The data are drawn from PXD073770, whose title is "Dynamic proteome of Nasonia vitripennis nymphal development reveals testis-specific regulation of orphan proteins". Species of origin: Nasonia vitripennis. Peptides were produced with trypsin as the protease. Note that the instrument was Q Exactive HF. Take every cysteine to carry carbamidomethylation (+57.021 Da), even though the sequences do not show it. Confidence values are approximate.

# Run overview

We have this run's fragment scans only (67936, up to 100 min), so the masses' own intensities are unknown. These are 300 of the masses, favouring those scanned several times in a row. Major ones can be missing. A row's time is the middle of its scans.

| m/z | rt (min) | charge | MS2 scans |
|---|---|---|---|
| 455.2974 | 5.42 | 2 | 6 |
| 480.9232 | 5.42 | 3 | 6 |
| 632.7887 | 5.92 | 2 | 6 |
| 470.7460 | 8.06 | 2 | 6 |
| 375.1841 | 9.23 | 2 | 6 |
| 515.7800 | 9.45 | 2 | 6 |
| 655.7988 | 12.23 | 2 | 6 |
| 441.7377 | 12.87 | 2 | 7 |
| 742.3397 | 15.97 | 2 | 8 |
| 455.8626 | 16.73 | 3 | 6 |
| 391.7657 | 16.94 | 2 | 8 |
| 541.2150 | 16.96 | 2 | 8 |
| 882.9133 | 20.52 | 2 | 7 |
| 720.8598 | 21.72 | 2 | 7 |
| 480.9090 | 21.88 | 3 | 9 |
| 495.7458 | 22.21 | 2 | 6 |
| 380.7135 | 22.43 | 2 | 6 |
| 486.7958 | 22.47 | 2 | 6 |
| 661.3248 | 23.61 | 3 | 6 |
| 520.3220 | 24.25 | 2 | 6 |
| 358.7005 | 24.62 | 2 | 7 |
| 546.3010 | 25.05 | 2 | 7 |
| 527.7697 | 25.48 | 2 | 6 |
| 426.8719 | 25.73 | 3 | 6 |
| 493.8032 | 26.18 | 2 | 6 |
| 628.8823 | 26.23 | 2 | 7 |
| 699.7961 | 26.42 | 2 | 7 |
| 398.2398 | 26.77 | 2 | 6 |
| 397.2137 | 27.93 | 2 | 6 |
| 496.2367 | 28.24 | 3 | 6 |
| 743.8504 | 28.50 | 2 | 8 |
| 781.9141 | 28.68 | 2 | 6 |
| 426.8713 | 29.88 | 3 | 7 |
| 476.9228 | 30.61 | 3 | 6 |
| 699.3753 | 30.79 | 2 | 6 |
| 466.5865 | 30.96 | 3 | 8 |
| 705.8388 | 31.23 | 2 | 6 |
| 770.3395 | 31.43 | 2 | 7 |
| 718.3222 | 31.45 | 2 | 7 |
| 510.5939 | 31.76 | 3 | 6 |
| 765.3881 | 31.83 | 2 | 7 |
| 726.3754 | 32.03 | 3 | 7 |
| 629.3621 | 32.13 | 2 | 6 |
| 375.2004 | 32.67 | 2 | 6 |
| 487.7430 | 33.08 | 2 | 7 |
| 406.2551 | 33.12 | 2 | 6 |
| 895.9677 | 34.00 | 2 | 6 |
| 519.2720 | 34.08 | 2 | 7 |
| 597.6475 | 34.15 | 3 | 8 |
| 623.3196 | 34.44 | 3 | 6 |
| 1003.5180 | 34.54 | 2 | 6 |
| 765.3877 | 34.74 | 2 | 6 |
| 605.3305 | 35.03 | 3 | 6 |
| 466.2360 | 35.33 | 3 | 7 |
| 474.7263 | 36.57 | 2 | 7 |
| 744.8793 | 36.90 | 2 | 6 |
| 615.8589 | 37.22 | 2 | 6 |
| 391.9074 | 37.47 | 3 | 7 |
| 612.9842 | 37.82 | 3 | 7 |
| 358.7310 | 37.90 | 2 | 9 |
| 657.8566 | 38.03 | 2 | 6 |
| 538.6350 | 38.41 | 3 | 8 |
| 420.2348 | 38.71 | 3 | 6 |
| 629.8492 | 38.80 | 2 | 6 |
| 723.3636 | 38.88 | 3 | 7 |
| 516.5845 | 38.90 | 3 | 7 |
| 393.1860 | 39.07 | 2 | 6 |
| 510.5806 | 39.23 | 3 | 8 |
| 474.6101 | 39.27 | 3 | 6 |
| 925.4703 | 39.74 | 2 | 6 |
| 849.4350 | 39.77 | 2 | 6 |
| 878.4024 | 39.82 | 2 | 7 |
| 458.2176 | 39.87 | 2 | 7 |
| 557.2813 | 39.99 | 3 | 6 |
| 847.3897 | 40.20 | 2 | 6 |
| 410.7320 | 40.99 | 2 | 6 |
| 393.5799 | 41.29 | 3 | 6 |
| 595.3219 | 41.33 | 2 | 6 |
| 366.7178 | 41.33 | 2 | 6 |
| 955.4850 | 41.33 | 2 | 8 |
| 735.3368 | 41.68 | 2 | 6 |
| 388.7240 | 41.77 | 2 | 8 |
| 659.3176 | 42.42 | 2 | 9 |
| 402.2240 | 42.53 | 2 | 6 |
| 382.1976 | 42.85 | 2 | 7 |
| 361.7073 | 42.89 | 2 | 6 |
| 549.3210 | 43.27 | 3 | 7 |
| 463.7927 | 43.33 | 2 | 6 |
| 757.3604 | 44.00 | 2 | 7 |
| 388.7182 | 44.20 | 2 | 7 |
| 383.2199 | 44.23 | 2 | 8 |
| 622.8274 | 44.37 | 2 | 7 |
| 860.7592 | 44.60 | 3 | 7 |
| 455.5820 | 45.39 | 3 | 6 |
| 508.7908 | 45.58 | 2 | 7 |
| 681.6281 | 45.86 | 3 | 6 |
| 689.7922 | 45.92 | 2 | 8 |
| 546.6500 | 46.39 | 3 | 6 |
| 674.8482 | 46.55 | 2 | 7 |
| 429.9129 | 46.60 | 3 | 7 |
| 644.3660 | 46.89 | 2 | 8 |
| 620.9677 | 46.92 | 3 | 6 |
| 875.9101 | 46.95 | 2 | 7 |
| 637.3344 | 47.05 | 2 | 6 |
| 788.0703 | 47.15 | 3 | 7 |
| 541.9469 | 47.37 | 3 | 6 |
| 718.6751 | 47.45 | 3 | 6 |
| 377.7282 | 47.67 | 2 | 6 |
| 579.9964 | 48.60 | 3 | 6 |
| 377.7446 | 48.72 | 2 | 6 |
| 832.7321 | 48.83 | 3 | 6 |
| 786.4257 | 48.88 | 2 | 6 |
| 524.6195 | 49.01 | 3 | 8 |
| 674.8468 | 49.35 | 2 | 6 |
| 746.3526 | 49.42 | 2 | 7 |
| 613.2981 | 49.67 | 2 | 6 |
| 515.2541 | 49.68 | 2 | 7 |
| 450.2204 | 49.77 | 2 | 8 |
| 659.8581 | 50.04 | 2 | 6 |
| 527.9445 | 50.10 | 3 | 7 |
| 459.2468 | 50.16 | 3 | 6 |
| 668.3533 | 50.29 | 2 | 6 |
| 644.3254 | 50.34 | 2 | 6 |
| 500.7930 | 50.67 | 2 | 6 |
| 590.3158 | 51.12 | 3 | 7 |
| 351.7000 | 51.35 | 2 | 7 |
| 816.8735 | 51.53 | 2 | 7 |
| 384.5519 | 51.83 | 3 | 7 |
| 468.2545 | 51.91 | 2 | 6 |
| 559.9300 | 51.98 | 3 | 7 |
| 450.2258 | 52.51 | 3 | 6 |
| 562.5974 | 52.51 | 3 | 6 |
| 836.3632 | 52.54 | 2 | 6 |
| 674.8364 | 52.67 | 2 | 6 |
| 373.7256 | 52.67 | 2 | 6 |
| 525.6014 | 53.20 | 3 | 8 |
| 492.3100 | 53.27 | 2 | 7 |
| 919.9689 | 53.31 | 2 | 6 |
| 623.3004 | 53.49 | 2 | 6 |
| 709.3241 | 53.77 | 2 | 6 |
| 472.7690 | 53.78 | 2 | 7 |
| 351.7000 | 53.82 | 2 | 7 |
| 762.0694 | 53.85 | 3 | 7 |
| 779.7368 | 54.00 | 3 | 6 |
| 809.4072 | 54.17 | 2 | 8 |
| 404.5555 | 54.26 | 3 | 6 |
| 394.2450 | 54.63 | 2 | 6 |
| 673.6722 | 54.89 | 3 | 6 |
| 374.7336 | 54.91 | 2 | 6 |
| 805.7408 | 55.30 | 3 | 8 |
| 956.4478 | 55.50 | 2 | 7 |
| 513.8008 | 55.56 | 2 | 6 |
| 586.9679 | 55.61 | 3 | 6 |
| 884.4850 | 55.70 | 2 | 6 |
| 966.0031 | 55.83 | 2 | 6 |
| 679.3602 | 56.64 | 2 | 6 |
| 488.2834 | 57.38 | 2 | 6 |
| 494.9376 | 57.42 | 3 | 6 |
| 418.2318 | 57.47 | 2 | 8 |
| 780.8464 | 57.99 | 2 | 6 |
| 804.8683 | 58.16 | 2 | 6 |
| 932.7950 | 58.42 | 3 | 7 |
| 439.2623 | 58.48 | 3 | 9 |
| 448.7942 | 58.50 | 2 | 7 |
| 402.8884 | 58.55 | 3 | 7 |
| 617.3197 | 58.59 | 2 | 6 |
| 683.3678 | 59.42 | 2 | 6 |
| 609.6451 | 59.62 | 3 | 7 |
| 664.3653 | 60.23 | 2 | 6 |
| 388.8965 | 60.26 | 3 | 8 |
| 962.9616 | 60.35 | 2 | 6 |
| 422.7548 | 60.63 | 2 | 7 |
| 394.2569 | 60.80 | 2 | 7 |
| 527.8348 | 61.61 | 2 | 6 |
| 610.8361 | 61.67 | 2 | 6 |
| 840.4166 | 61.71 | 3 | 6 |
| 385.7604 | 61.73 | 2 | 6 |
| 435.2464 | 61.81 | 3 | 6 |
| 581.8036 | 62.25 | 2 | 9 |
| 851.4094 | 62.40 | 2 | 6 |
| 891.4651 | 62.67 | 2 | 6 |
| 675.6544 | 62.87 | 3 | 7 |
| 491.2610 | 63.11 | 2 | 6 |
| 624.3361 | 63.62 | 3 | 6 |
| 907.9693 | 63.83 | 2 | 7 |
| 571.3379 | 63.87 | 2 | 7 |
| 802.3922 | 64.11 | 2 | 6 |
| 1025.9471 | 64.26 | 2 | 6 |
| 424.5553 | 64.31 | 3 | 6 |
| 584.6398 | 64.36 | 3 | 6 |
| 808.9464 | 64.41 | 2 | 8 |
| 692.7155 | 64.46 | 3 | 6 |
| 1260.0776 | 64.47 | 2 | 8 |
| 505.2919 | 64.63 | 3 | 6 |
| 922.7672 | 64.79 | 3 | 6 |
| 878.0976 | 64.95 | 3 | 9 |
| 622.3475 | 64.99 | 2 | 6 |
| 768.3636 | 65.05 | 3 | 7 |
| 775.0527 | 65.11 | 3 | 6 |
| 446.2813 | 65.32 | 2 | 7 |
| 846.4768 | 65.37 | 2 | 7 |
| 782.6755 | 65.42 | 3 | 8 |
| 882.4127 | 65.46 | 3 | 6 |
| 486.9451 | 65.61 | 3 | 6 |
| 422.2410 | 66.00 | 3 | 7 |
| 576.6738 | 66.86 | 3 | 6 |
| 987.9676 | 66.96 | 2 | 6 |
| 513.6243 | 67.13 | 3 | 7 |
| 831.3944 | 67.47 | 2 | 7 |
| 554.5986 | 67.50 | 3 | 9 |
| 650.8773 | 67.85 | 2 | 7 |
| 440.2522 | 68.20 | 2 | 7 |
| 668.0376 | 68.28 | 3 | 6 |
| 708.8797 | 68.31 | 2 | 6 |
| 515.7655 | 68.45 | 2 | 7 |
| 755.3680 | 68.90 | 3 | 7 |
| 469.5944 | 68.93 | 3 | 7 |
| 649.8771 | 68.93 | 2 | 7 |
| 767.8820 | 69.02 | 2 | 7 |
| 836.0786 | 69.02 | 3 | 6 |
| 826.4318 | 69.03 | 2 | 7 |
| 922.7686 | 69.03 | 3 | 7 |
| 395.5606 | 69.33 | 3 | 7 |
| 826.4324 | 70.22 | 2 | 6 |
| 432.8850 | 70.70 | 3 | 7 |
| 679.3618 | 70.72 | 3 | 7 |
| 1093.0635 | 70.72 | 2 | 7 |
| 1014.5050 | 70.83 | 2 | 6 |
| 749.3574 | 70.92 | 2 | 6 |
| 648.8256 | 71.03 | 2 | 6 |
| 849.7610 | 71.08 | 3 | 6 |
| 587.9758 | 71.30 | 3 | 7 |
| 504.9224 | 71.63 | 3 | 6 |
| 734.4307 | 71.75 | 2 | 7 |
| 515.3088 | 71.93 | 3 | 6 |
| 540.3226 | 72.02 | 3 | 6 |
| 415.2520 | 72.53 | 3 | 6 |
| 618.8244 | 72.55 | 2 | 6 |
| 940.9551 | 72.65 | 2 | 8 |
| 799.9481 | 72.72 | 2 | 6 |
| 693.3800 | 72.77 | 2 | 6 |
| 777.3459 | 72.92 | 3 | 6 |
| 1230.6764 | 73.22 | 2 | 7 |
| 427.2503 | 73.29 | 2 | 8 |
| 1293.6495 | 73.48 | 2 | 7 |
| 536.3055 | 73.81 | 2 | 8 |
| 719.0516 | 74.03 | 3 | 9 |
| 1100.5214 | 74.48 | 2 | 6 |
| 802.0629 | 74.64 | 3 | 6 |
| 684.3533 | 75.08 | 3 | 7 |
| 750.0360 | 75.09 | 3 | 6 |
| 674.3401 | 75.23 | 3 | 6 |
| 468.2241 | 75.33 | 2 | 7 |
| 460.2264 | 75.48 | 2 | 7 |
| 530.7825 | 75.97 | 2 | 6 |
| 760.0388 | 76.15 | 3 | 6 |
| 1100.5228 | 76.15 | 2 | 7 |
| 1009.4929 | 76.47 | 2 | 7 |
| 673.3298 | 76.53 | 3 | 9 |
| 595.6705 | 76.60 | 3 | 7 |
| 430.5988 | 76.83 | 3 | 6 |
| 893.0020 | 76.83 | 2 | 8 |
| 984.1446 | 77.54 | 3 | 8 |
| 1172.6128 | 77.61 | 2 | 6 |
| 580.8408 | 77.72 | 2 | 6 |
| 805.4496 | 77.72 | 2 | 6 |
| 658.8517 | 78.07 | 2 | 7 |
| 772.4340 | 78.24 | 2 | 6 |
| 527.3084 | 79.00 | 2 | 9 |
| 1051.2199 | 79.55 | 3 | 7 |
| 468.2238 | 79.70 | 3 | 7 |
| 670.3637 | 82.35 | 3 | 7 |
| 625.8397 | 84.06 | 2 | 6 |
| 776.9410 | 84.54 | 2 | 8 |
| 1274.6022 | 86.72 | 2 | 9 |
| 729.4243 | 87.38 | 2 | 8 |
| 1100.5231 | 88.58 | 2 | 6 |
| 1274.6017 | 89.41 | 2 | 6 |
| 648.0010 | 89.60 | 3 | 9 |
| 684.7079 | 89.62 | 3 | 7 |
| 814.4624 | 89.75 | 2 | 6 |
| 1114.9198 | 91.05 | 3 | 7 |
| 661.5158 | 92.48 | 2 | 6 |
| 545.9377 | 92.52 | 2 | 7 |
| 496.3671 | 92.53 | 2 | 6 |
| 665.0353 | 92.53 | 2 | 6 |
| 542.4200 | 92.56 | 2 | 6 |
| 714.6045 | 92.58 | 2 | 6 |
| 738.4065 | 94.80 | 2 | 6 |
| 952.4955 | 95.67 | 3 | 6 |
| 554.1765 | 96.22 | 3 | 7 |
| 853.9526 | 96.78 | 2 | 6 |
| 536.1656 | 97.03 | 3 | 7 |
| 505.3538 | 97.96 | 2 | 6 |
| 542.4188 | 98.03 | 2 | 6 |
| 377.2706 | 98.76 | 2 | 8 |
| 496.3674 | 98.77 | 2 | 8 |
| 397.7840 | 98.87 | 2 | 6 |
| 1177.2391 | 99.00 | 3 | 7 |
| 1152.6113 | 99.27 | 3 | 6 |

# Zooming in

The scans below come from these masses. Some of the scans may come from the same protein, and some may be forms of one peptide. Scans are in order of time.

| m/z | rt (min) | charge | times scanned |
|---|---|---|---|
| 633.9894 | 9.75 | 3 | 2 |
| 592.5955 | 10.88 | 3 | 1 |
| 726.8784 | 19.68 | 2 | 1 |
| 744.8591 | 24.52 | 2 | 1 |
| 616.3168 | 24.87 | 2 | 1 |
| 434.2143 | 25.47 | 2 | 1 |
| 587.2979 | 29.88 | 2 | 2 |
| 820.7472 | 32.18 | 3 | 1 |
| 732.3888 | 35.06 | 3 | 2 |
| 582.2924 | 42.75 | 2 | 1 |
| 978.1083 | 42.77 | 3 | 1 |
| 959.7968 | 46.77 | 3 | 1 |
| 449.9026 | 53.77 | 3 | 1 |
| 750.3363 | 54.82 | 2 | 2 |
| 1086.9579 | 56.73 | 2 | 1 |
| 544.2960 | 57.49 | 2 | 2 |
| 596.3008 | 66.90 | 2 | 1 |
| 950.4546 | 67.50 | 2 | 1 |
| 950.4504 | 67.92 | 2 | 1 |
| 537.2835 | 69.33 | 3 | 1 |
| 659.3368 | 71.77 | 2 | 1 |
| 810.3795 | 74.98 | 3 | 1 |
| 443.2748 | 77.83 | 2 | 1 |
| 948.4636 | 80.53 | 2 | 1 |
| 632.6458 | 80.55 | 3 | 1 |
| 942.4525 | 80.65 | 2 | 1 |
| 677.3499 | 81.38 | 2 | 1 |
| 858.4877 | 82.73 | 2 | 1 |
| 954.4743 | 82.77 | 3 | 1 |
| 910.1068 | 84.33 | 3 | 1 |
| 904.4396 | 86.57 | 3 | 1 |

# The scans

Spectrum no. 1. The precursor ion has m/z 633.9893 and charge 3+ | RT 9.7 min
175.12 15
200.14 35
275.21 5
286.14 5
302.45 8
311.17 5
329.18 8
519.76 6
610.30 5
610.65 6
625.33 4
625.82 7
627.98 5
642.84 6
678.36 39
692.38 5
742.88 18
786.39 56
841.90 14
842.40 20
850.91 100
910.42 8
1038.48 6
Possible peptides:
#1 AKESEAGQHNRPSVPHR - probable
Protein: Mitogen-activated protein kinase kinase kinase kinase (A0A7M7G4Y6)
Peak assignments:
850.91,y15(2+)
786.39,y14(2+)
678.36,y12(2+)
200.14,b2
842.40,y15-NH3(2+)
742.88,y13(2+)
175.12,y1
841.90,y15-H2O(2+)
329.18,b3
642.84,y11(2+)
311.17,b3-H2O
627.98,p-H2O(3+)
692.38,y6

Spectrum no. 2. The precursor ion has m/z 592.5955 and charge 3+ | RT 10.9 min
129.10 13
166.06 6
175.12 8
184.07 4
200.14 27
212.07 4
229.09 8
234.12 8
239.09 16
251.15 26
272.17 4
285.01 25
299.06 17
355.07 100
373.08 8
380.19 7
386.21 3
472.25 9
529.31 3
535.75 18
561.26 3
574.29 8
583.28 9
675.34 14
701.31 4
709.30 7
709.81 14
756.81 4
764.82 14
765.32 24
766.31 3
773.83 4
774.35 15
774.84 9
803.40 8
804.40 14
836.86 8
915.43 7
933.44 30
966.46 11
Possible peptides:
#1 NNESNNHYQTSTNPR - secure
Protein: Ankyrin repeat and SAM domain-containing protein 1A (A0A7M7T870)
Peak assignments:
774.35,y13(2+)
709.81,y12(2+)
675.34,y6
966.46,y8
803.40,y7
574.29,y5
229.09,b2
175.12,y1
212.07,b2-NH3
701.31,y12-NH3(2+)
272.17,y2
386.21,y3

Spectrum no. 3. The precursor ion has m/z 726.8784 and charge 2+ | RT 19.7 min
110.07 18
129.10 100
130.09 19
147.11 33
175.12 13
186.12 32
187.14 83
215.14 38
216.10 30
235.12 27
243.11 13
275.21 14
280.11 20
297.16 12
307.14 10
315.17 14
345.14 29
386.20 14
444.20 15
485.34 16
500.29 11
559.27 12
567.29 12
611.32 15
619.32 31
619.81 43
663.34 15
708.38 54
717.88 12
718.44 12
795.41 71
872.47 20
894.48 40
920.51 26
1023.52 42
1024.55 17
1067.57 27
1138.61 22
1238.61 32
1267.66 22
Possible peptides:
#1 TLSQEVSPHNAAAK - secure
Protein: Mitogen-activated protein kinase kinase kinase kinase (A0A7M7G4Y6)
Peak assignments:
129.10,y1-H2O
187.14,a2
795.41,y8
708.38,y7
619.81,y12(2+)
1023.52,y10
894.48,y9
215.14,b2
147.11,y1
1238.61,y12
216.10,internal SQ
345.14,internal SQE
235.12,internal PH
130.09,y1-NH3
110.07,imm. H
567.29,y11-H2O(2+)
559.27,b5

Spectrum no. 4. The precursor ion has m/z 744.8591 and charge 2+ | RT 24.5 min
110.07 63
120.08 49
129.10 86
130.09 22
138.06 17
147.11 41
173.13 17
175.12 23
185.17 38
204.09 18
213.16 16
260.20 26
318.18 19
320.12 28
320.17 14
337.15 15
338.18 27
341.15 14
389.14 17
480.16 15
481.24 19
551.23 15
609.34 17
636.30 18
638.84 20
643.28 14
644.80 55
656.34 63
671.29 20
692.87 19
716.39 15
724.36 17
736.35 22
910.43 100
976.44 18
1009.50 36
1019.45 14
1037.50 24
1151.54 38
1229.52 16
Possible peptides:
#1 SIHNSSNCSLELK - probable
Protein: C3H1-type domain-containing protein (100115800, A0A7M7ITN3)
Peak assignments:
129.10,y1-H2O
110.07,imm. H
644.80,y11(2+)
147.11,y1
1151.54,y10
338.18,b3
260.20,y2
1037.50,y9
736.35,p-NH3(2+)
130.09,y1-NH3
636.30,y11-NH3(2+)
173.13,a2
1229.52,b11
320.17,b3-H2O
Apparently also in the isolation window: FGDCVGEDKYGNK, charge 2, m/z 744.83; its peaks: y3 318.18, b3 320.12, b4 480.16, y5 609.34, y8 910.43, y9 1009.50

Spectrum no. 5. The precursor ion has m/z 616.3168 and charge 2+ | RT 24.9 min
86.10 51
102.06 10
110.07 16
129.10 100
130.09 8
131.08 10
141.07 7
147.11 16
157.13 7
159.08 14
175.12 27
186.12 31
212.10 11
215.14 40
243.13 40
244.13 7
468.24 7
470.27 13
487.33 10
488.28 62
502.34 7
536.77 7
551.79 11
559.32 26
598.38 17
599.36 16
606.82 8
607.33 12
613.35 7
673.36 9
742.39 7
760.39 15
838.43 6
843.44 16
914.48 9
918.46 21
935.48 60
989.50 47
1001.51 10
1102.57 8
Possible peptides:
#1 IEAGTSNPSISR - secure
Protein: E3 ubiquitin-protein ligase MARCHF5 (A0A7M7QEK2)
Peak assignments:
86.10,imm. L/I
989.50,y10
243.13,b2
215.14,a2
175.12,y1
559.32,y5
918.46,y9
843.44,y8-H2O
760.39,y7
102.06,imm. E
673.36,y6

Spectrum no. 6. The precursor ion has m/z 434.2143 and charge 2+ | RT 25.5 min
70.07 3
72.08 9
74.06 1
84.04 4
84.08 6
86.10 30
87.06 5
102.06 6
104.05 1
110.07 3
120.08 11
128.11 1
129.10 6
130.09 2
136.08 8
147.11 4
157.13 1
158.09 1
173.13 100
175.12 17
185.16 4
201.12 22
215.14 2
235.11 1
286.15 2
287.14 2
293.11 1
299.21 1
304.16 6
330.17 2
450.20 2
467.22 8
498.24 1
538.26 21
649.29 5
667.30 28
Possible peptides:
#1 SLEAYER - secure
Protein: cAMP-dependent protein kinase type II regulatory subunit (A0A7M7R1D0)
Peak assignments:
173.13,a2
86.10,imm. L/I
667.30,y5
201.12,b2
538.26,y4
175.12,y1
467.22,y3
136.08,imm. Y
102.06,imm. E
304.16,y2
649.29,y5-H2O
84.04,imm. E-H2O
450.20,y3-NH3
330.17,b3
287.14,y2-NH3
286.15,y2-H2O
293.11,internal YE
235.11,internal AY
158.09,y1-NH3

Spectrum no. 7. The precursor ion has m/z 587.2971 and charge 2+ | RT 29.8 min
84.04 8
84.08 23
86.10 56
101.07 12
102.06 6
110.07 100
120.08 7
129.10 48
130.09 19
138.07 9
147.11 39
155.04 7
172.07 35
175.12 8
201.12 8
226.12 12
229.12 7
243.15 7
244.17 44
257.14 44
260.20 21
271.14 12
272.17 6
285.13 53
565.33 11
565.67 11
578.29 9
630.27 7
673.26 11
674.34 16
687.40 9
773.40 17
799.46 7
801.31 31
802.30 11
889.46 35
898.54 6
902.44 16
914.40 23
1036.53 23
Possible peptides:
#1 HFSDGEQIIK - secure
Protein: cAMP-dependent protein kinase type II regulatory subunit (A0A7M7R1D0)
Peak assignments:
110.07,imm. H
86.10,imm. L/I
285.13,b2
129.10,y1-H2O
257.14,a2
147.11,y1
889.46,y8
801.31,b7
1036.53,y9
914.40,b8
84.08,imm. K-NH3
260.20,y2
130.09,y1-NH3
101.07,imm. Q
673.26,b6
687.40,y6
84.04,imm. E-H2O
120.08,imm. F
102.06,imm. E

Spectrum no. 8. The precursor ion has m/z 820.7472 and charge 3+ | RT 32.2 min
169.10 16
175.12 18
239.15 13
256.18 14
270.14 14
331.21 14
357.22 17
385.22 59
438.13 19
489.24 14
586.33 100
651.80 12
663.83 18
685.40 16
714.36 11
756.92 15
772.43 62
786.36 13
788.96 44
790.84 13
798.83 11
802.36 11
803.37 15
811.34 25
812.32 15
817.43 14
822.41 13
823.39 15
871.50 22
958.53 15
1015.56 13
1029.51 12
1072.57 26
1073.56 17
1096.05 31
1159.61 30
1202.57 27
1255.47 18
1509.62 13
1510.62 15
Possible peptides:
#1 APTPPSNHQVSGGASGGSVSVPVSQR - probable
Protein: Mitogen-activated protein kinase kinase kinase kinase (A0A7M7G4Y6)
Peak assignments:
586.33,y5
772.43,y7
1096.05,y23(2+)
1159.61,y12
1072.57,y11
871.50,y8
175.12,y1
169.10,b2
685.40,y6
958.53,y9
270.14,b3
786.36,b18-H2O(2+)
1029.51,b10

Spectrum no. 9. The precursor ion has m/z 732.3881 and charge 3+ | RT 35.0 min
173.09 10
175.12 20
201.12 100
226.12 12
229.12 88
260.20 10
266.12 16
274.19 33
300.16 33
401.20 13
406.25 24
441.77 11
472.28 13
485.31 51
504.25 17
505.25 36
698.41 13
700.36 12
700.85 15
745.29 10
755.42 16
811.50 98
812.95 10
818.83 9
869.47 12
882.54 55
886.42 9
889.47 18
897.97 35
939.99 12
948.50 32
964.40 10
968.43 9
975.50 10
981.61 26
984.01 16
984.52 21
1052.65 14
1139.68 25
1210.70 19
Possible peptides:
#1 DLATGNNNGQASAVAPTKPQIK - secure
Protein: C3H1-type domain-containing protein (100115800, A0A7M7ITN3)
Peak assignments:
201.12,a2
811.50,y7
229.12,b2
882.54,y8
485.31,y4
897.97,y18(2+)
300.16,b3
948.50,y19(2+)
981.61,y9
1139.68,y11
406.25,y7(2+)
984.52,y20(2+) 13C
1210.70,y12
889.47,y18-NH3(2+)
755.42,y15(2+)
984.01,y20(2+)
1052.65,y10
698.41,y14(2+)
401.20,b4
939.99,y19-NH3(2+)
869.47,y17(2+)
226.12,internal PQ
441.77,y8(2+)
975.50,y20-NH3(2+)
173.09,internal AT
260.20,y2

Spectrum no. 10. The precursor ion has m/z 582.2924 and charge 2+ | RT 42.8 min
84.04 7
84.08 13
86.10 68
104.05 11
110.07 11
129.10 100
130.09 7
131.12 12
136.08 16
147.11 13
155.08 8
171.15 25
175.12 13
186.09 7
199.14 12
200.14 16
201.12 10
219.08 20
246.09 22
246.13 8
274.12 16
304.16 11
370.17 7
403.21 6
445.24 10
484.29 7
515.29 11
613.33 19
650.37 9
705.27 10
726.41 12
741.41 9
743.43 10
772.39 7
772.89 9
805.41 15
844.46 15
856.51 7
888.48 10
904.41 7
Possible peptides:
#1 M[Oxidation]ATPVEVLCK - uncertain
#2 MNLPM[Oxidation]SEVVK - outside chance
The fragments do not clearly separate these candidates.
Protein: Casein kinase I isoform alpha (100114338, A0A7M6UG30), if the peptide is right
Peak assignments, taking the likeliest candidate:
129.10,y1-H2O
86.10,imm. L/I
219.08,b2
844.46,y7
147.11,y1
84.08,imm. K-NH3
104.05,imm. M
155.08,b2-CH4SO
84.04,imm. E-H2O
130.09,y1-NH3

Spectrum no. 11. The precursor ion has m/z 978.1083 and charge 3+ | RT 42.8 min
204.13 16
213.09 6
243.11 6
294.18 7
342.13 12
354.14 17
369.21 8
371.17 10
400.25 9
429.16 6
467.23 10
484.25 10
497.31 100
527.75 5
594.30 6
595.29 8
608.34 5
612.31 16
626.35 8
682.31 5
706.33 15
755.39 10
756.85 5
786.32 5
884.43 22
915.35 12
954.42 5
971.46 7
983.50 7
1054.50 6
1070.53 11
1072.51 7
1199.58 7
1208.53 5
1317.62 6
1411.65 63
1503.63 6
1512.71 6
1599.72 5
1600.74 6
Possible peptides:
#1 QNQLQSSGQTCTSTPDESVEEEPPVGK - secure
Protein: cAMP-dependent protein kinase type II regulatory subunit (A0A7M7R1D0)
Peak assignments:
497.31,y5
1411.65,y13
884.43,y8
354.14,b3-NH3
204.13,y2
612.31,b5
706.33,y13(2+)
342.13,internal PDE
1070.53,y10
484.25,b4
371.17,b3
755.39,y7
467.23,b4-NH3
400.25,y4
595.29,b5-NH3
626.35,y6
983.50,y9
971.46,b9
1199.58,y11
294.18,internal PPV
1072.51,b10
594.30,b5-H2O
1512.71,y14
243.11,b2
213.09,internal PD
1054.50,b10-H2O
429.16,internal PDES
1599.72,y15
954.42,b9-NH3
608.34,y6-H2O
756.85,y14(2+)
682.31,b6-NH3

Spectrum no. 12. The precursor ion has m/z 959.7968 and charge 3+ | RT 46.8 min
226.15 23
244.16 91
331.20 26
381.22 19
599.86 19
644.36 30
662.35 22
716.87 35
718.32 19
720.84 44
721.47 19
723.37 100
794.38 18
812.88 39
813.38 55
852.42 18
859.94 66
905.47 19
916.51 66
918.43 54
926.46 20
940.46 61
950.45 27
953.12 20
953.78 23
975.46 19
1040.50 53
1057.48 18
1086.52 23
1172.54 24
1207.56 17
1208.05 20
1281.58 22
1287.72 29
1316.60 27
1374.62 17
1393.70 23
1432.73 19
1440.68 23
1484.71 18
Possible peptides:
#1 KSVFAETYNPEDDEEDEGVKIVHPK as its M+2 isotope - probable
Protein: cAMP-dependent protein kinase type II regulatory subunit (A0A7M7R1D0)
Peak assignments:
244.16,y2
918.43,y16(2+)
1040.50,b9
1316.60,b23(2+)
226.15,y2-H2O
662.35,b6
926.46,b8
953.12,p-H2O(3+)
975.46,y17(2+)
381.22,y3
721.47,y6
1207.56,y21(2+)

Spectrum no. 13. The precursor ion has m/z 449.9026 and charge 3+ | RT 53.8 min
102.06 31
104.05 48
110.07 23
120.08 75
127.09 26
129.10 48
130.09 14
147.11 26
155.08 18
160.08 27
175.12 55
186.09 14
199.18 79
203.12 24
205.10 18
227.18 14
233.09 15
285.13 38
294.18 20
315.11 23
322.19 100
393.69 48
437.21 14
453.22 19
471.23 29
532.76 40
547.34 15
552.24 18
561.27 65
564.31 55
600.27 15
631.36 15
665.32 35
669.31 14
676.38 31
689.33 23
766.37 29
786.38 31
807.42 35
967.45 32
Possible peptides:
#1 LLGPCMELMKR - secure
Protein: cAMP-dependent protein kinase type II regulatory subunit (A0A7M7R1D0)
Peak assignments:
199.18,a2
561.27,y9(2+)
175.12,y1
104.05,imm. M
532.76,y8(2+)
807.42,y6
967.45,y7
676.38,y5
102.06,imm. E
315.11,internal GPC
547.34,y4
227.18,b2

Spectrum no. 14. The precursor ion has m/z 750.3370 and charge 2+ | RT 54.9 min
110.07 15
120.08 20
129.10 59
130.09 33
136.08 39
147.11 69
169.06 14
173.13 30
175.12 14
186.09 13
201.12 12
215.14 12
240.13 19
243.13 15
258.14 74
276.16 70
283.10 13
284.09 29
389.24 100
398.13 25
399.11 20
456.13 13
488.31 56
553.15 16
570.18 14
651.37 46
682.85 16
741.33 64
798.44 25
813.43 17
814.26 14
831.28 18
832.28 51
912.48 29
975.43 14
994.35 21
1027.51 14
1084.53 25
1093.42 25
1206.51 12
Possible peptides:
#1 QGDDGDNFYVIEK - secure
Protein: cAMP-dependent protein kinase type II regulatory subunit (A0A7M7R1D0)
Peak assignments:
389.24,y3
258.14,y2-H2O
276.16,y2
147.11,y1
741.33,p-H2O(2+)
129.10,y1-H2O
488.31,y4
832.28,b8-NH3
651.37,y5
136.08,imm. Y
130.09,y1-NH3
284.09,b3-NH3
912.48,y7
1084.53,y9
798.44,y6
1093.42,b10-H2O
398.13,b4-H2O
994.35,b9-H2O
399.11,b4-NH3
120.08,imm. F
831.28,b8-H2O
243.13,internal IE
1027.51,y8
169.06,b2-NH3
570.18,b6-H2O
283.10,b3-H2O
186.09,b2
456.13,b5-NH3
1206.51,b11-H2O
215.14,internal IE-CO

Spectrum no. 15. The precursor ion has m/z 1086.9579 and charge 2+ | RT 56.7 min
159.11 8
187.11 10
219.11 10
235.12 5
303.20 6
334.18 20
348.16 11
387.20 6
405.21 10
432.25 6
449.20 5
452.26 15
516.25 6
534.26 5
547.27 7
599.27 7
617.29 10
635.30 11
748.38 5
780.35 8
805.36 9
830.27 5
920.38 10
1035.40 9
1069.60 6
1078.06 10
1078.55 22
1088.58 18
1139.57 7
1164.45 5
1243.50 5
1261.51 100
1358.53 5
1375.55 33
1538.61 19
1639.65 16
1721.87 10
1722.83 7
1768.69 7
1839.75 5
Possible peptides:
#1 SVFAETYNPEDDEEDEGVK - secure
Protein: cAMP-dependent protein kinase type II regulatory subunit (A0A7M7R1D0)
Peak assignments:
1261.51,y11
1375.55,y12
334.18,b3
1538.61,y13
1639.65,y14
348.16,internal FAE
635.30,b6
920.38,y8
187.11,b2
219.11,internal FA
617.29,b6-H2O
405.21,b4
805.36,y7
1035.40,y9
780.35,b7-H2O
159.11,a2
1768.69,y15
547.27,y5
432.25,y4
516.25,b5-H2O
387.20,b4-H2O
303.20,y3
534.26,b5
449.20,internal FAET
1243.50,y11-H2O
1164.45,y10
1358.53,y12-NH3
1839.75,y16

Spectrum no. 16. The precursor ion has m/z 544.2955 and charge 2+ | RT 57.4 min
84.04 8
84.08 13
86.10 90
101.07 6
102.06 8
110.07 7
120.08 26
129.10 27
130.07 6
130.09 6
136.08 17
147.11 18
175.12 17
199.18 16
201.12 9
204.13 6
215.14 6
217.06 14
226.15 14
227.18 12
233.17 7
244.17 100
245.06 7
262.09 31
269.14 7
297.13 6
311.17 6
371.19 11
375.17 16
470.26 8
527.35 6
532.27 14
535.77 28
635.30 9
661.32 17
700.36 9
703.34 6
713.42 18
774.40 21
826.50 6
Possible peptides:
#1 M[Oxidation]NLADALVPK - secure
Protein: cAMP-dependent protein kinase type II regulatory subunit (A0A7M7R1D0)
Peak assignments:
244.17,y2
86.10,imm. L/I
262.09,b2
129.10,y1-H2O
713.42,y7
147.11,y1
375.17,b3
226.15,y2-H2O
84.08,imm. K-NH3
371.19,internal LADA
245.06,b2-NH3
311.17,b3-CH4SO
130.09,y1-NH3
826.50,y8
527.35,y5

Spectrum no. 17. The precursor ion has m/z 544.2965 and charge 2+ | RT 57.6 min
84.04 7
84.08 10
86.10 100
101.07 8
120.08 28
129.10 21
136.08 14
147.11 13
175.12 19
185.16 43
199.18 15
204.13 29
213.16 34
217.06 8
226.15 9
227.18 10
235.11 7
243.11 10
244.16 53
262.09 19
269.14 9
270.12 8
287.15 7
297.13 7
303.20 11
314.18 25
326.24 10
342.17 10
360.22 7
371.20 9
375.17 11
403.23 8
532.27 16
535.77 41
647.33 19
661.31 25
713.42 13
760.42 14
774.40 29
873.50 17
Same precursor as scan 16 and at about the same time. The peaks in common include that scan's b2, b3, y1, y2 and y7.
Possible peptides:
#1 M[Oxidation]NLADALVPK - probable
Protein: cAMP-dependent protein kinase type II regulatory subunit (A0A7M7R1D0)
Peak assignments:
86.10,imm. L/I
244.16,y2
129.10,y1-H2O
262.09,b2
147.11,y1
713.42,y7
375.17,b3
84.08,imm. K-NH3
226.15,y2-H2O
Apparently also in the isolation window: LVLLGESAVGK, charge 2, m/z 543.33; its peaks: y2 204.13, b2 213.16, y3 303.20, b3 326.24, y7 647.33, y8 760.42, y9 873.50

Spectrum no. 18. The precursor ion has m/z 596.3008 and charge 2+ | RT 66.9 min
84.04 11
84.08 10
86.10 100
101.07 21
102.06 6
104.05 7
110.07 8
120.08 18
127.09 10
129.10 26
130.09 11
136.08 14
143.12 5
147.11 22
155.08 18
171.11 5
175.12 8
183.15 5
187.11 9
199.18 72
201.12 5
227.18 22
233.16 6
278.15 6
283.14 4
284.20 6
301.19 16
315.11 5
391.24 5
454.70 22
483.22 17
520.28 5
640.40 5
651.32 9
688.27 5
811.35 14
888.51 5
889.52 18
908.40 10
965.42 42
Compared with scan 13, the neutral mass is about 156.10 Da lighter. Shared peaks include scan 13's b2. Shifted by that mass, divided by the ion's charge: that scan's y4 to 391.24 (y3 here), y5 to 520.28 (y4 here), y6 to 651.32 (y5 here), y7 to 811.35 (y6 here), y8(2+) to 454.70 (y7(2+) here).
Possible peptides:
#1 LLGPCMELMK - secure
Protein: cAMP-dependent protein kinase type II regulatory subunit (A0A7M7R1D0)
Peak assignments:
86.10,imm. L/I
199.18,a2
965.42,y8
129.10,y1-H2O
454.70,y7(2+)
147.11,y1
227.18,b2
155.08,internal GP
483.22,y8(2+)
811.35,y6
130.09,y1-NH3
84.04,imm. E-H2O
84.08,imm. K-NH3
127.09,internal GP-CO
908.40,y7
651.32,y5
104.05,imm. M
278.15,y2
284.20,b3
102.06,imm. E
315.11,internal GPC
143.12,internal LG-CO
520.28,y4
171.11,internal LG
391.24,y3

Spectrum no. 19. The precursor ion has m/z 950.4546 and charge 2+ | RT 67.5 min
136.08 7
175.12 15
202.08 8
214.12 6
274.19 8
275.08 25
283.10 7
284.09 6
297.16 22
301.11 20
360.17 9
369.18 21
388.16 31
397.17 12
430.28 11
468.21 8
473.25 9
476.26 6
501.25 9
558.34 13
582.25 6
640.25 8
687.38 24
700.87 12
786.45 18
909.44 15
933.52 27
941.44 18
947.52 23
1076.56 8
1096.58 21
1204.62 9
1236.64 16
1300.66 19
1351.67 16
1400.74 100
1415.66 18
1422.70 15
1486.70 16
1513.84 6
Possible peptides:
#1 QGDIADGM[Oxidation]YFVEQGVVR - probable
Protein: cAMP-dependent protein kinase type II regulatory subunit (A0A7M7R1D0)
Peak assignments:
933.52,y8
687.38,y6
1096.58,y9
301.11,b3
786.45,y7
1415.66,y12
941.44,p-H2O(2+)
1236.64,y11-CH4SO
1351.67,y12-CH4SO
1486.70,y13
175.12,y1
1422.70,y13-CH4SO
558.34,y5
397.17,b4-NH3
430.28,y4
468.21,b5-NH3
274.19,y2
640.25,b7-NH3
283.10,b3-H2O
136.08,imm. Y
284.09,b3-NH3
582.25,b6-H2O
Apparently also in the isolation window: GGCIIPVQEPSVTTSLSR, charge 2, m/z 951.00; its peaks: b3 275.08, b4 388.16, b5 501.25, y9 947.52, y10 1076.56, y11 1204.62, y13 1400.74

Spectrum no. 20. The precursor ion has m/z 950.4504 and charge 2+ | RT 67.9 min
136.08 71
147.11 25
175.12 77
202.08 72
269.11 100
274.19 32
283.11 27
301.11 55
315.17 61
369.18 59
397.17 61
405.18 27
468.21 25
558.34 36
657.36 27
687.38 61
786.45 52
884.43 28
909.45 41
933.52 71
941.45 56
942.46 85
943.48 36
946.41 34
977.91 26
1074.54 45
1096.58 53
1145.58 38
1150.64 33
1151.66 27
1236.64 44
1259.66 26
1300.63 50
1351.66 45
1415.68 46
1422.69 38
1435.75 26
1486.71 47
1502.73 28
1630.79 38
The same precursor as scan 19 and at about the same time. The peaks in common include scan 19's y2, y5, y6, y7, y8, y9, y12 and y13.
Possible peptides:
#1 QGDIADGM[Oxidation]YFVEQGVVR - secure
Protein: cAMP-dependent protein kinase type II regulatory subunit (A0A7M7R1D0)
Peak assignments:
175.12,y1
136.08,imm. Y
933.52,y8
397.17,b4-NH3
687.38,y6
941.45,p-H2O(2+)
301.11,b3
1096.58,y9
786.45,y7
1300.63,y11
1486.71,y13
1415.68,y12
1351.66,y12-CH4SO
1236.64,y11-CH4SO
558.34,y5
274.19,y2
283.11,b3-H2O
468.21,b5-NH3
Apparently also in the isolation window: MHQEDLAALEQLTEDR, charge 2, m/z 949.95; its peaks: b2 269.11, y9 1074.54, y10 1145.58, y13 1502.73, y14 1630.79

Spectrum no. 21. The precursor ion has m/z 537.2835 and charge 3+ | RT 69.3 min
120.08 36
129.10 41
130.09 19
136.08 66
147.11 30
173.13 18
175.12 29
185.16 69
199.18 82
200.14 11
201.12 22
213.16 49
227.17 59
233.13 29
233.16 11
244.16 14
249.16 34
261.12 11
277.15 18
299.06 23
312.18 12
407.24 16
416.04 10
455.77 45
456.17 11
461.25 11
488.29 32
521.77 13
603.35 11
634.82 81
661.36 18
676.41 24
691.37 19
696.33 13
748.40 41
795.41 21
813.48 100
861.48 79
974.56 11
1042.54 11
Possible peptides:
#1 M[Oxidation]YEDLINKVPMLK - uncertain
#2 MYEDLINKVPM[Oxidation]LK - outside chance
Same sequence; the site is what is uncertain.
Protein: cAMP-dependent protein kinase type II regulatory subunit (A0A7M7R1D0), if the peptide is right
Peak assignments, taking the likeliest candidate:
136.08,imm. Y
129.10,y1-H2O
488.29,y4
147.11,y1
130.09,y1-NH3

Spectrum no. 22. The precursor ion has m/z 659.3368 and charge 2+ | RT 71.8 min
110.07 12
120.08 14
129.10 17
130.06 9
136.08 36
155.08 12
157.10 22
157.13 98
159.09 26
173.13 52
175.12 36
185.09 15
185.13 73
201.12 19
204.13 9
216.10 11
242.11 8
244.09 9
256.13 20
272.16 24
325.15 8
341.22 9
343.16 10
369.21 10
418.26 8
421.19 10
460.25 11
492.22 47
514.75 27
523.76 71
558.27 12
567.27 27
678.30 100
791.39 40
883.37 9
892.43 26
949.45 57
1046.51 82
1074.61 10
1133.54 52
Possible peptides:
#1 AISPGTLWAMDR - secure
Protein: cAMP-dependent protein kinase type II regulatory subunit (A0A7M7R1D0)
Peak assignments:
678.30,y5
157.13,a2
1046.51,y9
185.13,b2
523.76,y9(2+)
949.45,y8
1133.54,y10
173.13,internal IS-CO
492.22,y4
791.39,y6
175.12,y1
567.27,y10(2+)
514.75,y9-H2O(2+)
159.09,imm. W
892.43,y7
272.16,b3
157.10,internal SP-CO
256.13,internal PGT
201.12,internal IS
185.09,internal SP
155.08,internal PG
558.27,y10-H2O(2+)
343.16,internal SPGT
421.19,y3
369.21,b4
341.22,a4
242.11,internal SPG

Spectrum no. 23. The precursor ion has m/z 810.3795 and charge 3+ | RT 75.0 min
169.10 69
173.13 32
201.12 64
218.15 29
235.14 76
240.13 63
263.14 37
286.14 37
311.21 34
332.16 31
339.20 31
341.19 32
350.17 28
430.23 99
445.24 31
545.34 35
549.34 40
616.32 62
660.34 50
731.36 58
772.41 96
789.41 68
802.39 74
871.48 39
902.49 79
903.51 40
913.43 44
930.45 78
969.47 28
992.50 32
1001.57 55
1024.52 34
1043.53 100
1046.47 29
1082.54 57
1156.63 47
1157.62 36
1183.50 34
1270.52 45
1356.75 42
Possible peptides:
#1 GDLCPYDHGTDPVVLEDVALSR as its M+1 isotope - uncertain
Protein: C3H1-type domain-containing protein (100115800, A0A7M7ITN3), if the peptide is right
Peak assignments:
902.49,y8
789.41,y7
1001.57,y9
286.14,b3
545.34,y5

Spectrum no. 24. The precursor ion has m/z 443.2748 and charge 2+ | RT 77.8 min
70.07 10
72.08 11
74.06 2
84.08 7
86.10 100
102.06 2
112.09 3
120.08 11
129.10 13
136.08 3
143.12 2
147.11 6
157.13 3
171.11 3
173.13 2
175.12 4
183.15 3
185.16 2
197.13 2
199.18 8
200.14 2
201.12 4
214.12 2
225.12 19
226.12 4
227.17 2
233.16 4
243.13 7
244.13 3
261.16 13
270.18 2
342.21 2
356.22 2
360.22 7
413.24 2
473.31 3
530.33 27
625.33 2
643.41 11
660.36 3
Possible peptides:
#1 [Acetyl]-SIIGIVNK - secure
Protein: Casein kinase I isoform alpha (100114338, A0A7M6UG30)
Peak assignments:
86.10,imm. L/I
530.33,y5
225.12,b2-H2O
129.10,y1-H2O
261.16,y2
72.08,imm. V
643.41,y6
199.18,internal II-CO
84.08,imm. K-NH3
243.13,b2
360.22,y3
147.11,y1
244.13,y2-NH3
171.11,internal IG
473.31,y4
102.06,a1
270.18,internal GIV
342.21,y3-H2O
227.17,internal II
143.12,internal IG-CO
356.22,b3
214.12,internal VN
413.24,b4

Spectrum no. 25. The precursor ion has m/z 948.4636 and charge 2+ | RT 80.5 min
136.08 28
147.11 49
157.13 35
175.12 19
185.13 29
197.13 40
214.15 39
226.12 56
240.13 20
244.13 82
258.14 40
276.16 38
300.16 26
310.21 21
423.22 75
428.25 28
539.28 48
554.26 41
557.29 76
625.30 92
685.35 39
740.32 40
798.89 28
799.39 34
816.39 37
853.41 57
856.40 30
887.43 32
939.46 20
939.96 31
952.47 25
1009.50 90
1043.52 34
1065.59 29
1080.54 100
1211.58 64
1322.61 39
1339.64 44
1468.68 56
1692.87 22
Possible peptides:
#1 ALDKEQMAGVLDAMFEK - secure
Protein: cAMP-dependent protein kinase type II regulatory subunit (A0A7M7R1D0)
Peak assignments:
1080.54,y10
625.30,y5
1009.50,y9
244.13,internal DK
557.29,b5
423.22,y3
1211.58,y11
853.41,y7
1468.68,y13
147.11,y1
539.28,b5-H2O
1339.64,y12
554.26,y4
258.14,y2-H2O
1322.61,y12-NH3
685.35,b6
276.16,y2
816.39,b7
157.13,a2
799.39,y14(2+) 13C
1043.52,b10
887.43,b8
939.96,p-NH3(2+)
856.40,y15(2+)
185.13,b2
798.89,y14(2+)
428.25,b4
300.16,b3
952.47,y8
939.46,p-H2O(2+)

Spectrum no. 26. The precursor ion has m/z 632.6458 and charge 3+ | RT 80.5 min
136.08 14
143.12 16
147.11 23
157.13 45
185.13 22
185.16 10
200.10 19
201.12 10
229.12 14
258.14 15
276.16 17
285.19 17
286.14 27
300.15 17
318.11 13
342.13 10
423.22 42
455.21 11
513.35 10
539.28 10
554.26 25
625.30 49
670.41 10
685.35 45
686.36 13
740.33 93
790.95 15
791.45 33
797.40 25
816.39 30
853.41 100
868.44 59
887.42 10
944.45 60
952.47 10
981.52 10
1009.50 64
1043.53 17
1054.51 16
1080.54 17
Same neutral mass as scan 25, in a different charge state and at about the same time. Recurring here: scan 25's y2, y3, y4, y5, y7, y8, y9 and y10.
Possible peptides:
#1 ALDKEQMAGVLDAMFEK - secure
Protein: cAMP-dependent protein kinase type II regulatory subunit (A0A7M7R1D0)
Peak assignments:
853.41,y7
740.33,y6
1009.50,y9
944.45,b9
625.30,y5
685.35,b6
157.13,a2
423.22,y3
816.39,b7
554.26,y4
147.11,y1
185.13,b2
1080.54,y10
300.15,b3
1043.53,b10
276.16,y2
258.14,y2-H2O
229.12,internal LD
318.11,internal DAM
539.28,b5-H2O
952.47,y8
201.12,internal LD-CO
887.42,b8

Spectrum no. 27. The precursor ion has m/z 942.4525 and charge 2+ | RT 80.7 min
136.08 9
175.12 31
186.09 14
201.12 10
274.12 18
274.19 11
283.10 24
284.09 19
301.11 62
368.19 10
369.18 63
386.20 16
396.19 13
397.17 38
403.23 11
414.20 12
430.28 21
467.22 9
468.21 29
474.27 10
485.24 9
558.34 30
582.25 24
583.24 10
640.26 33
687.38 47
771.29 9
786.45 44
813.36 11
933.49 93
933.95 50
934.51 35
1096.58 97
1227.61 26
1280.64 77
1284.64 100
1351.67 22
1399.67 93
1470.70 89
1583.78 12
Compared with scan 20, this peptide measures about 16.00 Da lighter. Shared peaks include that scan's b3, y1, y2, y5, y6, y7 and y9. Moved by the same mass: that scan's y11 to 1284.64, y12 to 1399.67, y13 to 1470.70.
Possible peptides:
#1 QGDIADGMYFVEQGVVR - secure
Protein: cAMP-dependent protein kinase type II regulatory subunit (A0A7M7R1D0)
Peak assignments:
1284.64,y11
1096.58,y9
1399.67,y12
1470.70,y13
301.11,b3
933.95,p-NH3(2+)
687.38,y6
786.45,y7
397.17,b4-NH3
640.26,b7-NH3
175.12,y1
558.34,y5
468.21,b5-NH3
1227.61,y10
582.25,b6-H2O
283.10,b3-H2O
430.28,y4
284.09,b3-NH3
386.20,a4
186.09,b2
396.19,b4-H2O
1583.78,y14
414.20,b4
274.19,y2
583.24,b6-NH3
485.24,b5
771.29,b8-NH3
136.08,imm. Y
467.22,b5-H2O
Apparently also in the isolation window: MAAFLAPVATVSSSEFEK, charge 2, m/z 942.98; its peaks: b3 274.12, y7 813.36, y12 1280.64, y13 1351.67

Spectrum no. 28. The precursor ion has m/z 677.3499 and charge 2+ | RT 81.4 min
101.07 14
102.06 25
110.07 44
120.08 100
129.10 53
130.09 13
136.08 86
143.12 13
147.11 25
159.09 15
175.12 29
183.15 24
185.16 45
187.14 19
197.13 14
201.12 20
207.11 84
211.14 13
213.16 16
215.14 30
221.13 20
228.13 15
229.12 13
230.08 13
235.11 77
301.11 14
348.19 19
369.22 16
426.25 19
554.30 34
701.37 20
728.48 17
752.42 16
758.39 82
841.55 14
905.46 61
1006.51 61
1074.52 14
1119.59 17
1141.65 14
Possible peptides:
#1 SFLTFGFGAGPPR - secure
Protein: Mitogen-activated protein kinase kinase kinase kinase (A0A7M7G4Y6)
Peak assignments:
120.08,imm. F
207.11,a2
758.39,y8
235.11,b2
905.46,y9
1006.51,y10
554.30,y6
215.14,internal LT
175.12,y1
701.37,y7
426.25,y4
348.19,b3
187.14,internal LT-CO
1119.59,y11
369.22,y3
197.13,internal LT-H2O

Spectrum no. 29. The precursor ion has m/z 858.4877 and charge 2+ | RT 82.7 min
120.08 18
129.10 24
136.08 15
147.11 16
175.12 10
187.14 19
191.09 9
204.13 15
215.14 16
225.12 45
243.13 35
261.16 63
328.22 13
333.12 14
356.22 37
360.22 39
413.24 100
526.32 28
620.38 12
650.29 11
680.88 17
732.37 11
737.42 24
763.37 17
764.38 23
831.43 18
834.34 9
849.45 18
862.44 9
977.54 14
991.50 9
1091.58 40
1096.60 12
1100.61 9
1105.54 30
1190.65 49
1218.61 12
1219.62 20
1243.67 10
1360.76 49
Compared with scan 24, this peptide measures about 830.43 Da heavier. Recurring here: scan 24's b2, b3, b4 and y1. Shifted by that mass: scan 24's y2 to 1091.58 (y10 here), y3 to 1190.65 (y11 here), y5 to 1360.76 (y13 here).
Possible peptides:
#1 [Acetyl]-SIIGIVNKNDFIVGGK - secure
Protein: Casein kinase I isoform alpha (100114338, A0A7M6UG30)
Peak assignments:
413.24,b4
261.16,y3
1190.65,y11
1360.76,y13
225.12,b2-H2O
1091.58,y10
360.22,y4
356.22,b3
243.13,b2
526.32,b5
129.10,y1-H2O
737.42,y14(2+)
120.08,imm. F
831.43,y8-H2O
849.45,y8
680.88,y13(2+)
147.11,y1
215.14,a2
204.13,y2
977.54,y9
328.22,a3
1096.60,b10
620.38,y6
1243.67,b11

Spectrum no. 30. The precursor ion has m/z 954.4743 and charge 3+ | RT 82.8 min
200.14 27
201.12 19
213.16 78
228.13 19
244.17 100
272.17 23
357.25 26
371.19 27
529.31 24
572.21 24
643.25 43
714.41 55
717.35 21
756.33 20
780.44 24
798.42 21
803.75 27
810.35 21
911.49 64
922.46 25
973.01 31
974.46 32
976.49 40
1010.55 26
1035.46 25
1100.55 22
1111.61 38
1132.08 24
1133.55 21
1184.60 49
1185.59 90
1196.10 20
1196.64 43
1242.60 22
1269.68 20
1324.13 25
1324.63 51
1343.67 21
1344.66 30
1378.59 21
Possible peptides:
#1 VIYGSTDGFHAVDLDSATVYDIYLPK as its M+2 isotope - probable
Protein: Mitogen-activated protein kinase kinase kinase kinase (A0A7M7G4Y6)
Peak assignments:
244.17,y2
213.16,b2
911.49,y7
1324.63,y24(2+) 13C
1111.61,y9
357.25,y3
1010.55,y8
1324.13,y24(2+)
1242.60,y23(2+)
1269.68,y11

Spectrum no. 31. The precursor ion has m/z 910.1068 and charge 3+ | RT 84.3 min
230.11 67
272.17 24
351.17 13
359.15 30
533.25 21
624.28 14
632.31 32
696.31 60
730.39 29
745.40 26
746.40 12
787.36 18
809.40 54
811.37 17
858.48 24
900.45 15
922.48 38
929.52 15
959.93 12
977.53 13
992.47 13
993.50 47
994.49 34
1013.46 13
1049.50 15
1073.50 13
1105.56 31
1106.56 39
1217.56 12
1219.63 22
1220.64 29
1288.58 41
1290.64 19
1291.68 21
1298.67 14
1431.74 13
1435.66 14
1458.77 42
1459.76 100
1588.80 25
Possible peptides:
#1 DTLIHTYDNSGAFGELALLYNM[Oxidation]PR as its M+1 isotope - probable
Protein: cAMP-dependent protein kinase type II regulatory subunit (A0A7M7R1D0)
Peak assignments:
696.31,y5
809.40,y6
993.50,y8
1288.58,b12
922.48,y7
632.31,y5-CH4SO
272.17,y2
858.48,y7-CH4SO
533.25,y4
811.37,b15(2+)
929.52,y8-CH4SO
1435.66,b13
1073.50,b9
1217.56,b11

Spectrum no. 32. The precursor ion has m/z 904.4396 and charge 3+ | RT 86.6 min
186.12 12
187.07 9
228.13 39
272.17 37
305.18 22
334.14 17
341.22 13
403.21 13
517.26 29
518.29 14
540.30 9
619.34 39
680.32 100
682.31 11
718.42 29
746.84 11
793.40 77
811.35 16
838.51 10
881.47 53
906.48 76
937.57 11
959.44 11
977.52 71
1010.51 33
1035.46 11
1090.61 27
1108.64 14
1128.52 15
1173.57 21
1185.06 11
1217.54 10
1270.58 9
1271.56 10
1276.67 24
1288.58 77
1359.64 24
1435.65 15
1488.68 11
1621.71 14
Possible peptides:
#1 DTLIHTYDNSGAFGELALLYNMPR - secure
Protein: cAMP-dependent protein kinase type II regulatory subunit (A0A7M7R1D0)
Peak assignments:
680.32,y5
1288.58,b12
793.40,y6
906.48,y7
977.52,y8
272.17,y2
517.26,y4
1090.61,y9
1276.67,y11
334.14,internal FGE
811.35,b15(2+)
1435.65,b13
1621.71,b15
403.21,y3
746.84,b14(2+)
959.44,b8
1271.56,b12-NH3
1217.54,b11
187.07,internal GE
1270.58,b12-H2O

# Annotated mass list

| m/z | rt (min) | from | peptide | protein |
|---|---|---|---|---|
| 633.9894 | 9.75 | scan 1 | AKESEAGQHNRPSVPHR | Mitogen-activated protein kinase kinase kinase kinase (A0A7M7G4Y6) |
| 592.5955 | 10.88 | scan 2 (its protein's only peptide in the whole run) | NNESNNHYQTSTNPR | Ankyrin repeat and SAM domain-containing protein 1A (A0A7M7T870) (rests on one peptide) |
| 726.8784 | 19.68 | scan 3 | TLSQEVSPHNAAAK | Mitogen-activated protein kinase kinase kinase kinase (A0A7M7G4Y6) |
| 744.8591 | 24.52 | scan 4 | SIHNSSNCSLELK | C3H1-type domain-containing protein (A0A7M7ITN3) |
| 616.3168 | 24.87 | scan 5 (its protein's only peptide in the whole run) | IEAGTSNPSISR | E3 ubiquitin-protein ligase MARCHF5 (A0A7M7QEK2) (rests on one peptide) |
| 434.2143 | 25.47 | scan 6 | SLEAYER | cAMP-dependent protein kinase type II regulatory subunit (A0A7M7R1D0) |
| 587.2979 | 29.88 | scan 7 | HFSDGEQIIK | cAMP-dependent protein kinase type II regulatory subunit (A0A7M7R1D0) |
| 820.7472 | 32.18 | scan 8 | APTPPSNHQVSGGASGGSVSVPVSQR | Mitogen-activated protein kinase kinase kinase kinase (A0A7M7G4Y6) |
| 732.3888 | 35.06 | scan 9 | DLATGNNNGQASAVAPTKPQIK | C3H1-type domain-containing protein (A0A7M7ITN3) |
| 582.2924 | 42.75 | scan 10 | M[Oxidation]ATPVEVLCK (uncertain) | Casein kinase I isoform alpha (A0A7M6UG30), if the peptide is right |
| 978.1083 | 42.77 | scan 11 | QNQLQSSGQTCTSTPDESVEEEPPVGK | cAMP-dependent protein kinase type II regulatory subunit (A0A7M7R1D0) |
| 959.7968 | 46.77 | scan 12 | KSVFAETYNPEDDEEDEGVKIVHPK as its M+2 isotope | cAMP-dependent protein kinase type II regulatory subunit (A0A7M7R1D0) |
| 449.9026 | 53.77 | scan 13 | LLGPCMELMKR | cAMP-dependent protein kinase type II regulatory subunit (A0A7M7R1D0) |
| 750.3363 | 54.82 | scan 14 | QGDDGDNFYVIEK | cAMP-dependent protein kinase type II regulatory subunit (A0A7M7R1D0) |
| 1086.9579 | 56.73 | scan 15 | SVFAETYNPEDDEEDEGVK | cAMP-dependent protein kinase type II regulatory subunit (A0A7M7R1D0) |
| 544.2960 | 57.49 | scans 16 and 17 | M[Oxidation]NLADALVPK | cAMP-dependent protein kinase type II regulatory subunit (A0A7M7R1D0) |
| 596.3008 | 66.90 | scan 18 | LLGPCMELMK | cAMP-dependent protein kinase type II regulatory subunit (A0A7M7R1D0) |
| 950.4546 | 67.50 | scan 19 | QGDIADGM[Oxidation]YFVEQGVVR | cAMP-dependent protein kinase type II regulatory subunit (A0A7M7R1D0) |
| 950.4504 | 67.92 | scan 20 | QGDIADGM[Oxidation]YFVEQGVVR | cAMP-dependent protein kinase type II regulatory subunit (A0A7M7R1D0) |
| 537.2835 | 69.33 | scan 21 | M[Oxidation]YEDLINKVPMLK (only a guess) | cAMP-dependent protein kinase type II regulatory subunit (A0A7M7R1D0), if the peptide is right |
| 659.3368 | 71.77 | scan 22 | AISPGTLWAMDR | cAMP-dependent protein kinase type II regulatory subunit (A0A7M7R1D0) |
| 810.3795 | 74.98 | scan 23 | GDLCPYDHGTDPVVLEDVALSR as its M+1 isotope (uncertain) | C3H1-type domain-containing protein (A0A7M7ITN3), if the peptide is right |
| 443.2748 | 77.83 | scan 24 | [Acetyl]-SIIGIVNK | Casein kinase I isoform alpha (A0A7M6UG30) |
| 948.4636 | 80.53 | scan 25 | ALDKEQMAGVLDAMFEK | cAMP-dependent protein kinase type II regulatory subunit (A0A7M7R1D0) |
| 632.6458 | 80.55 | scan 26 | ALDKEQMAGVLDAMFEK | cAMP-dependent protein kinase type II regulatory subunit (A0A7M7R1D0) |
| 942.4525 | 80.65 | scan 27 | QGDIADGMYFVEQGVVR | cAMP-dependent protein kinase type II regulatory subunit (A0A7M7R1D0) |
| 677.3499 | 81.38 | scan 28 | SFLTFGFGAGPPR | Mitogen-activated protein kinase kinase kinase kinase (A0A7M7G4Y6) |
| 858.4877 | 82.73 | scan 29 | [Acetyl]-SIIGIVNKNDFIVGGK | Casein kinase I isoform alpha (A0A7M6UG30) |
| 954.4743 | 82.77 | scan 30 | VIYGSTDGFHAVDLDSATVYDIYLPK as its M+2 isotope | Mitogen-activated protein kinase kinase kinase kinase (A0A7M7G4Y6) |
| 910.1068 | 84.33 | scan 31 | DTLIHTYDNSGAFGELALLYNM[Oxidation]PR as its M+1 isotope | cAMP-dependent protein kinase type II regulatory subunit (A0A7M7R1D0) |
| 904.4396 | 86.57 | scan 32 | DTLIHTYDNSGAFGELALLYNMPR | cAMP-dependent protein kinase type II regulatory subunit (A0A7M7R1D0) |

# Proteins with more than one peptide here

- Scans 1, 3, 8, 28 and 30: 5 peptides of Mitogen-activated protein kinase kinase kinase kinase (A0A7M7G4Y6). These scans cover residues 366-379, 388-404, 432-457, 612-624 and 818-843 of its 971 residues.
- Scans 4 and 9: 2 peptides of C3H1-type domain-containing protein (100115800, A0A7M7ITN3). These scans cover residues 522-534 and 769-790 of its 1015 residues. Scan 23 may belong here too.
- Scans 6, 7, 11, 12, 13, 14, 15, 16, 17, 18, 19, 20, 22, 25, 26, 27, 31 and 32: 13 peptides of cAMP-dependent protein kinase type II regulatory subunit (A0A7M7R1D0). These scans cover residues 91-117, 124-148, 168-184, 195-207, 216-239, 245-256, 286-329 and 385-395 of its 418 residues. Scan 21 may belong here too.
- Scans 24 and 29: 2 peptides of Casein kinase I isoform alpha (100114338, A0A7M6UG30). These scans cover residues 2-17 of its 346 residues. Scan 10 may belong here too.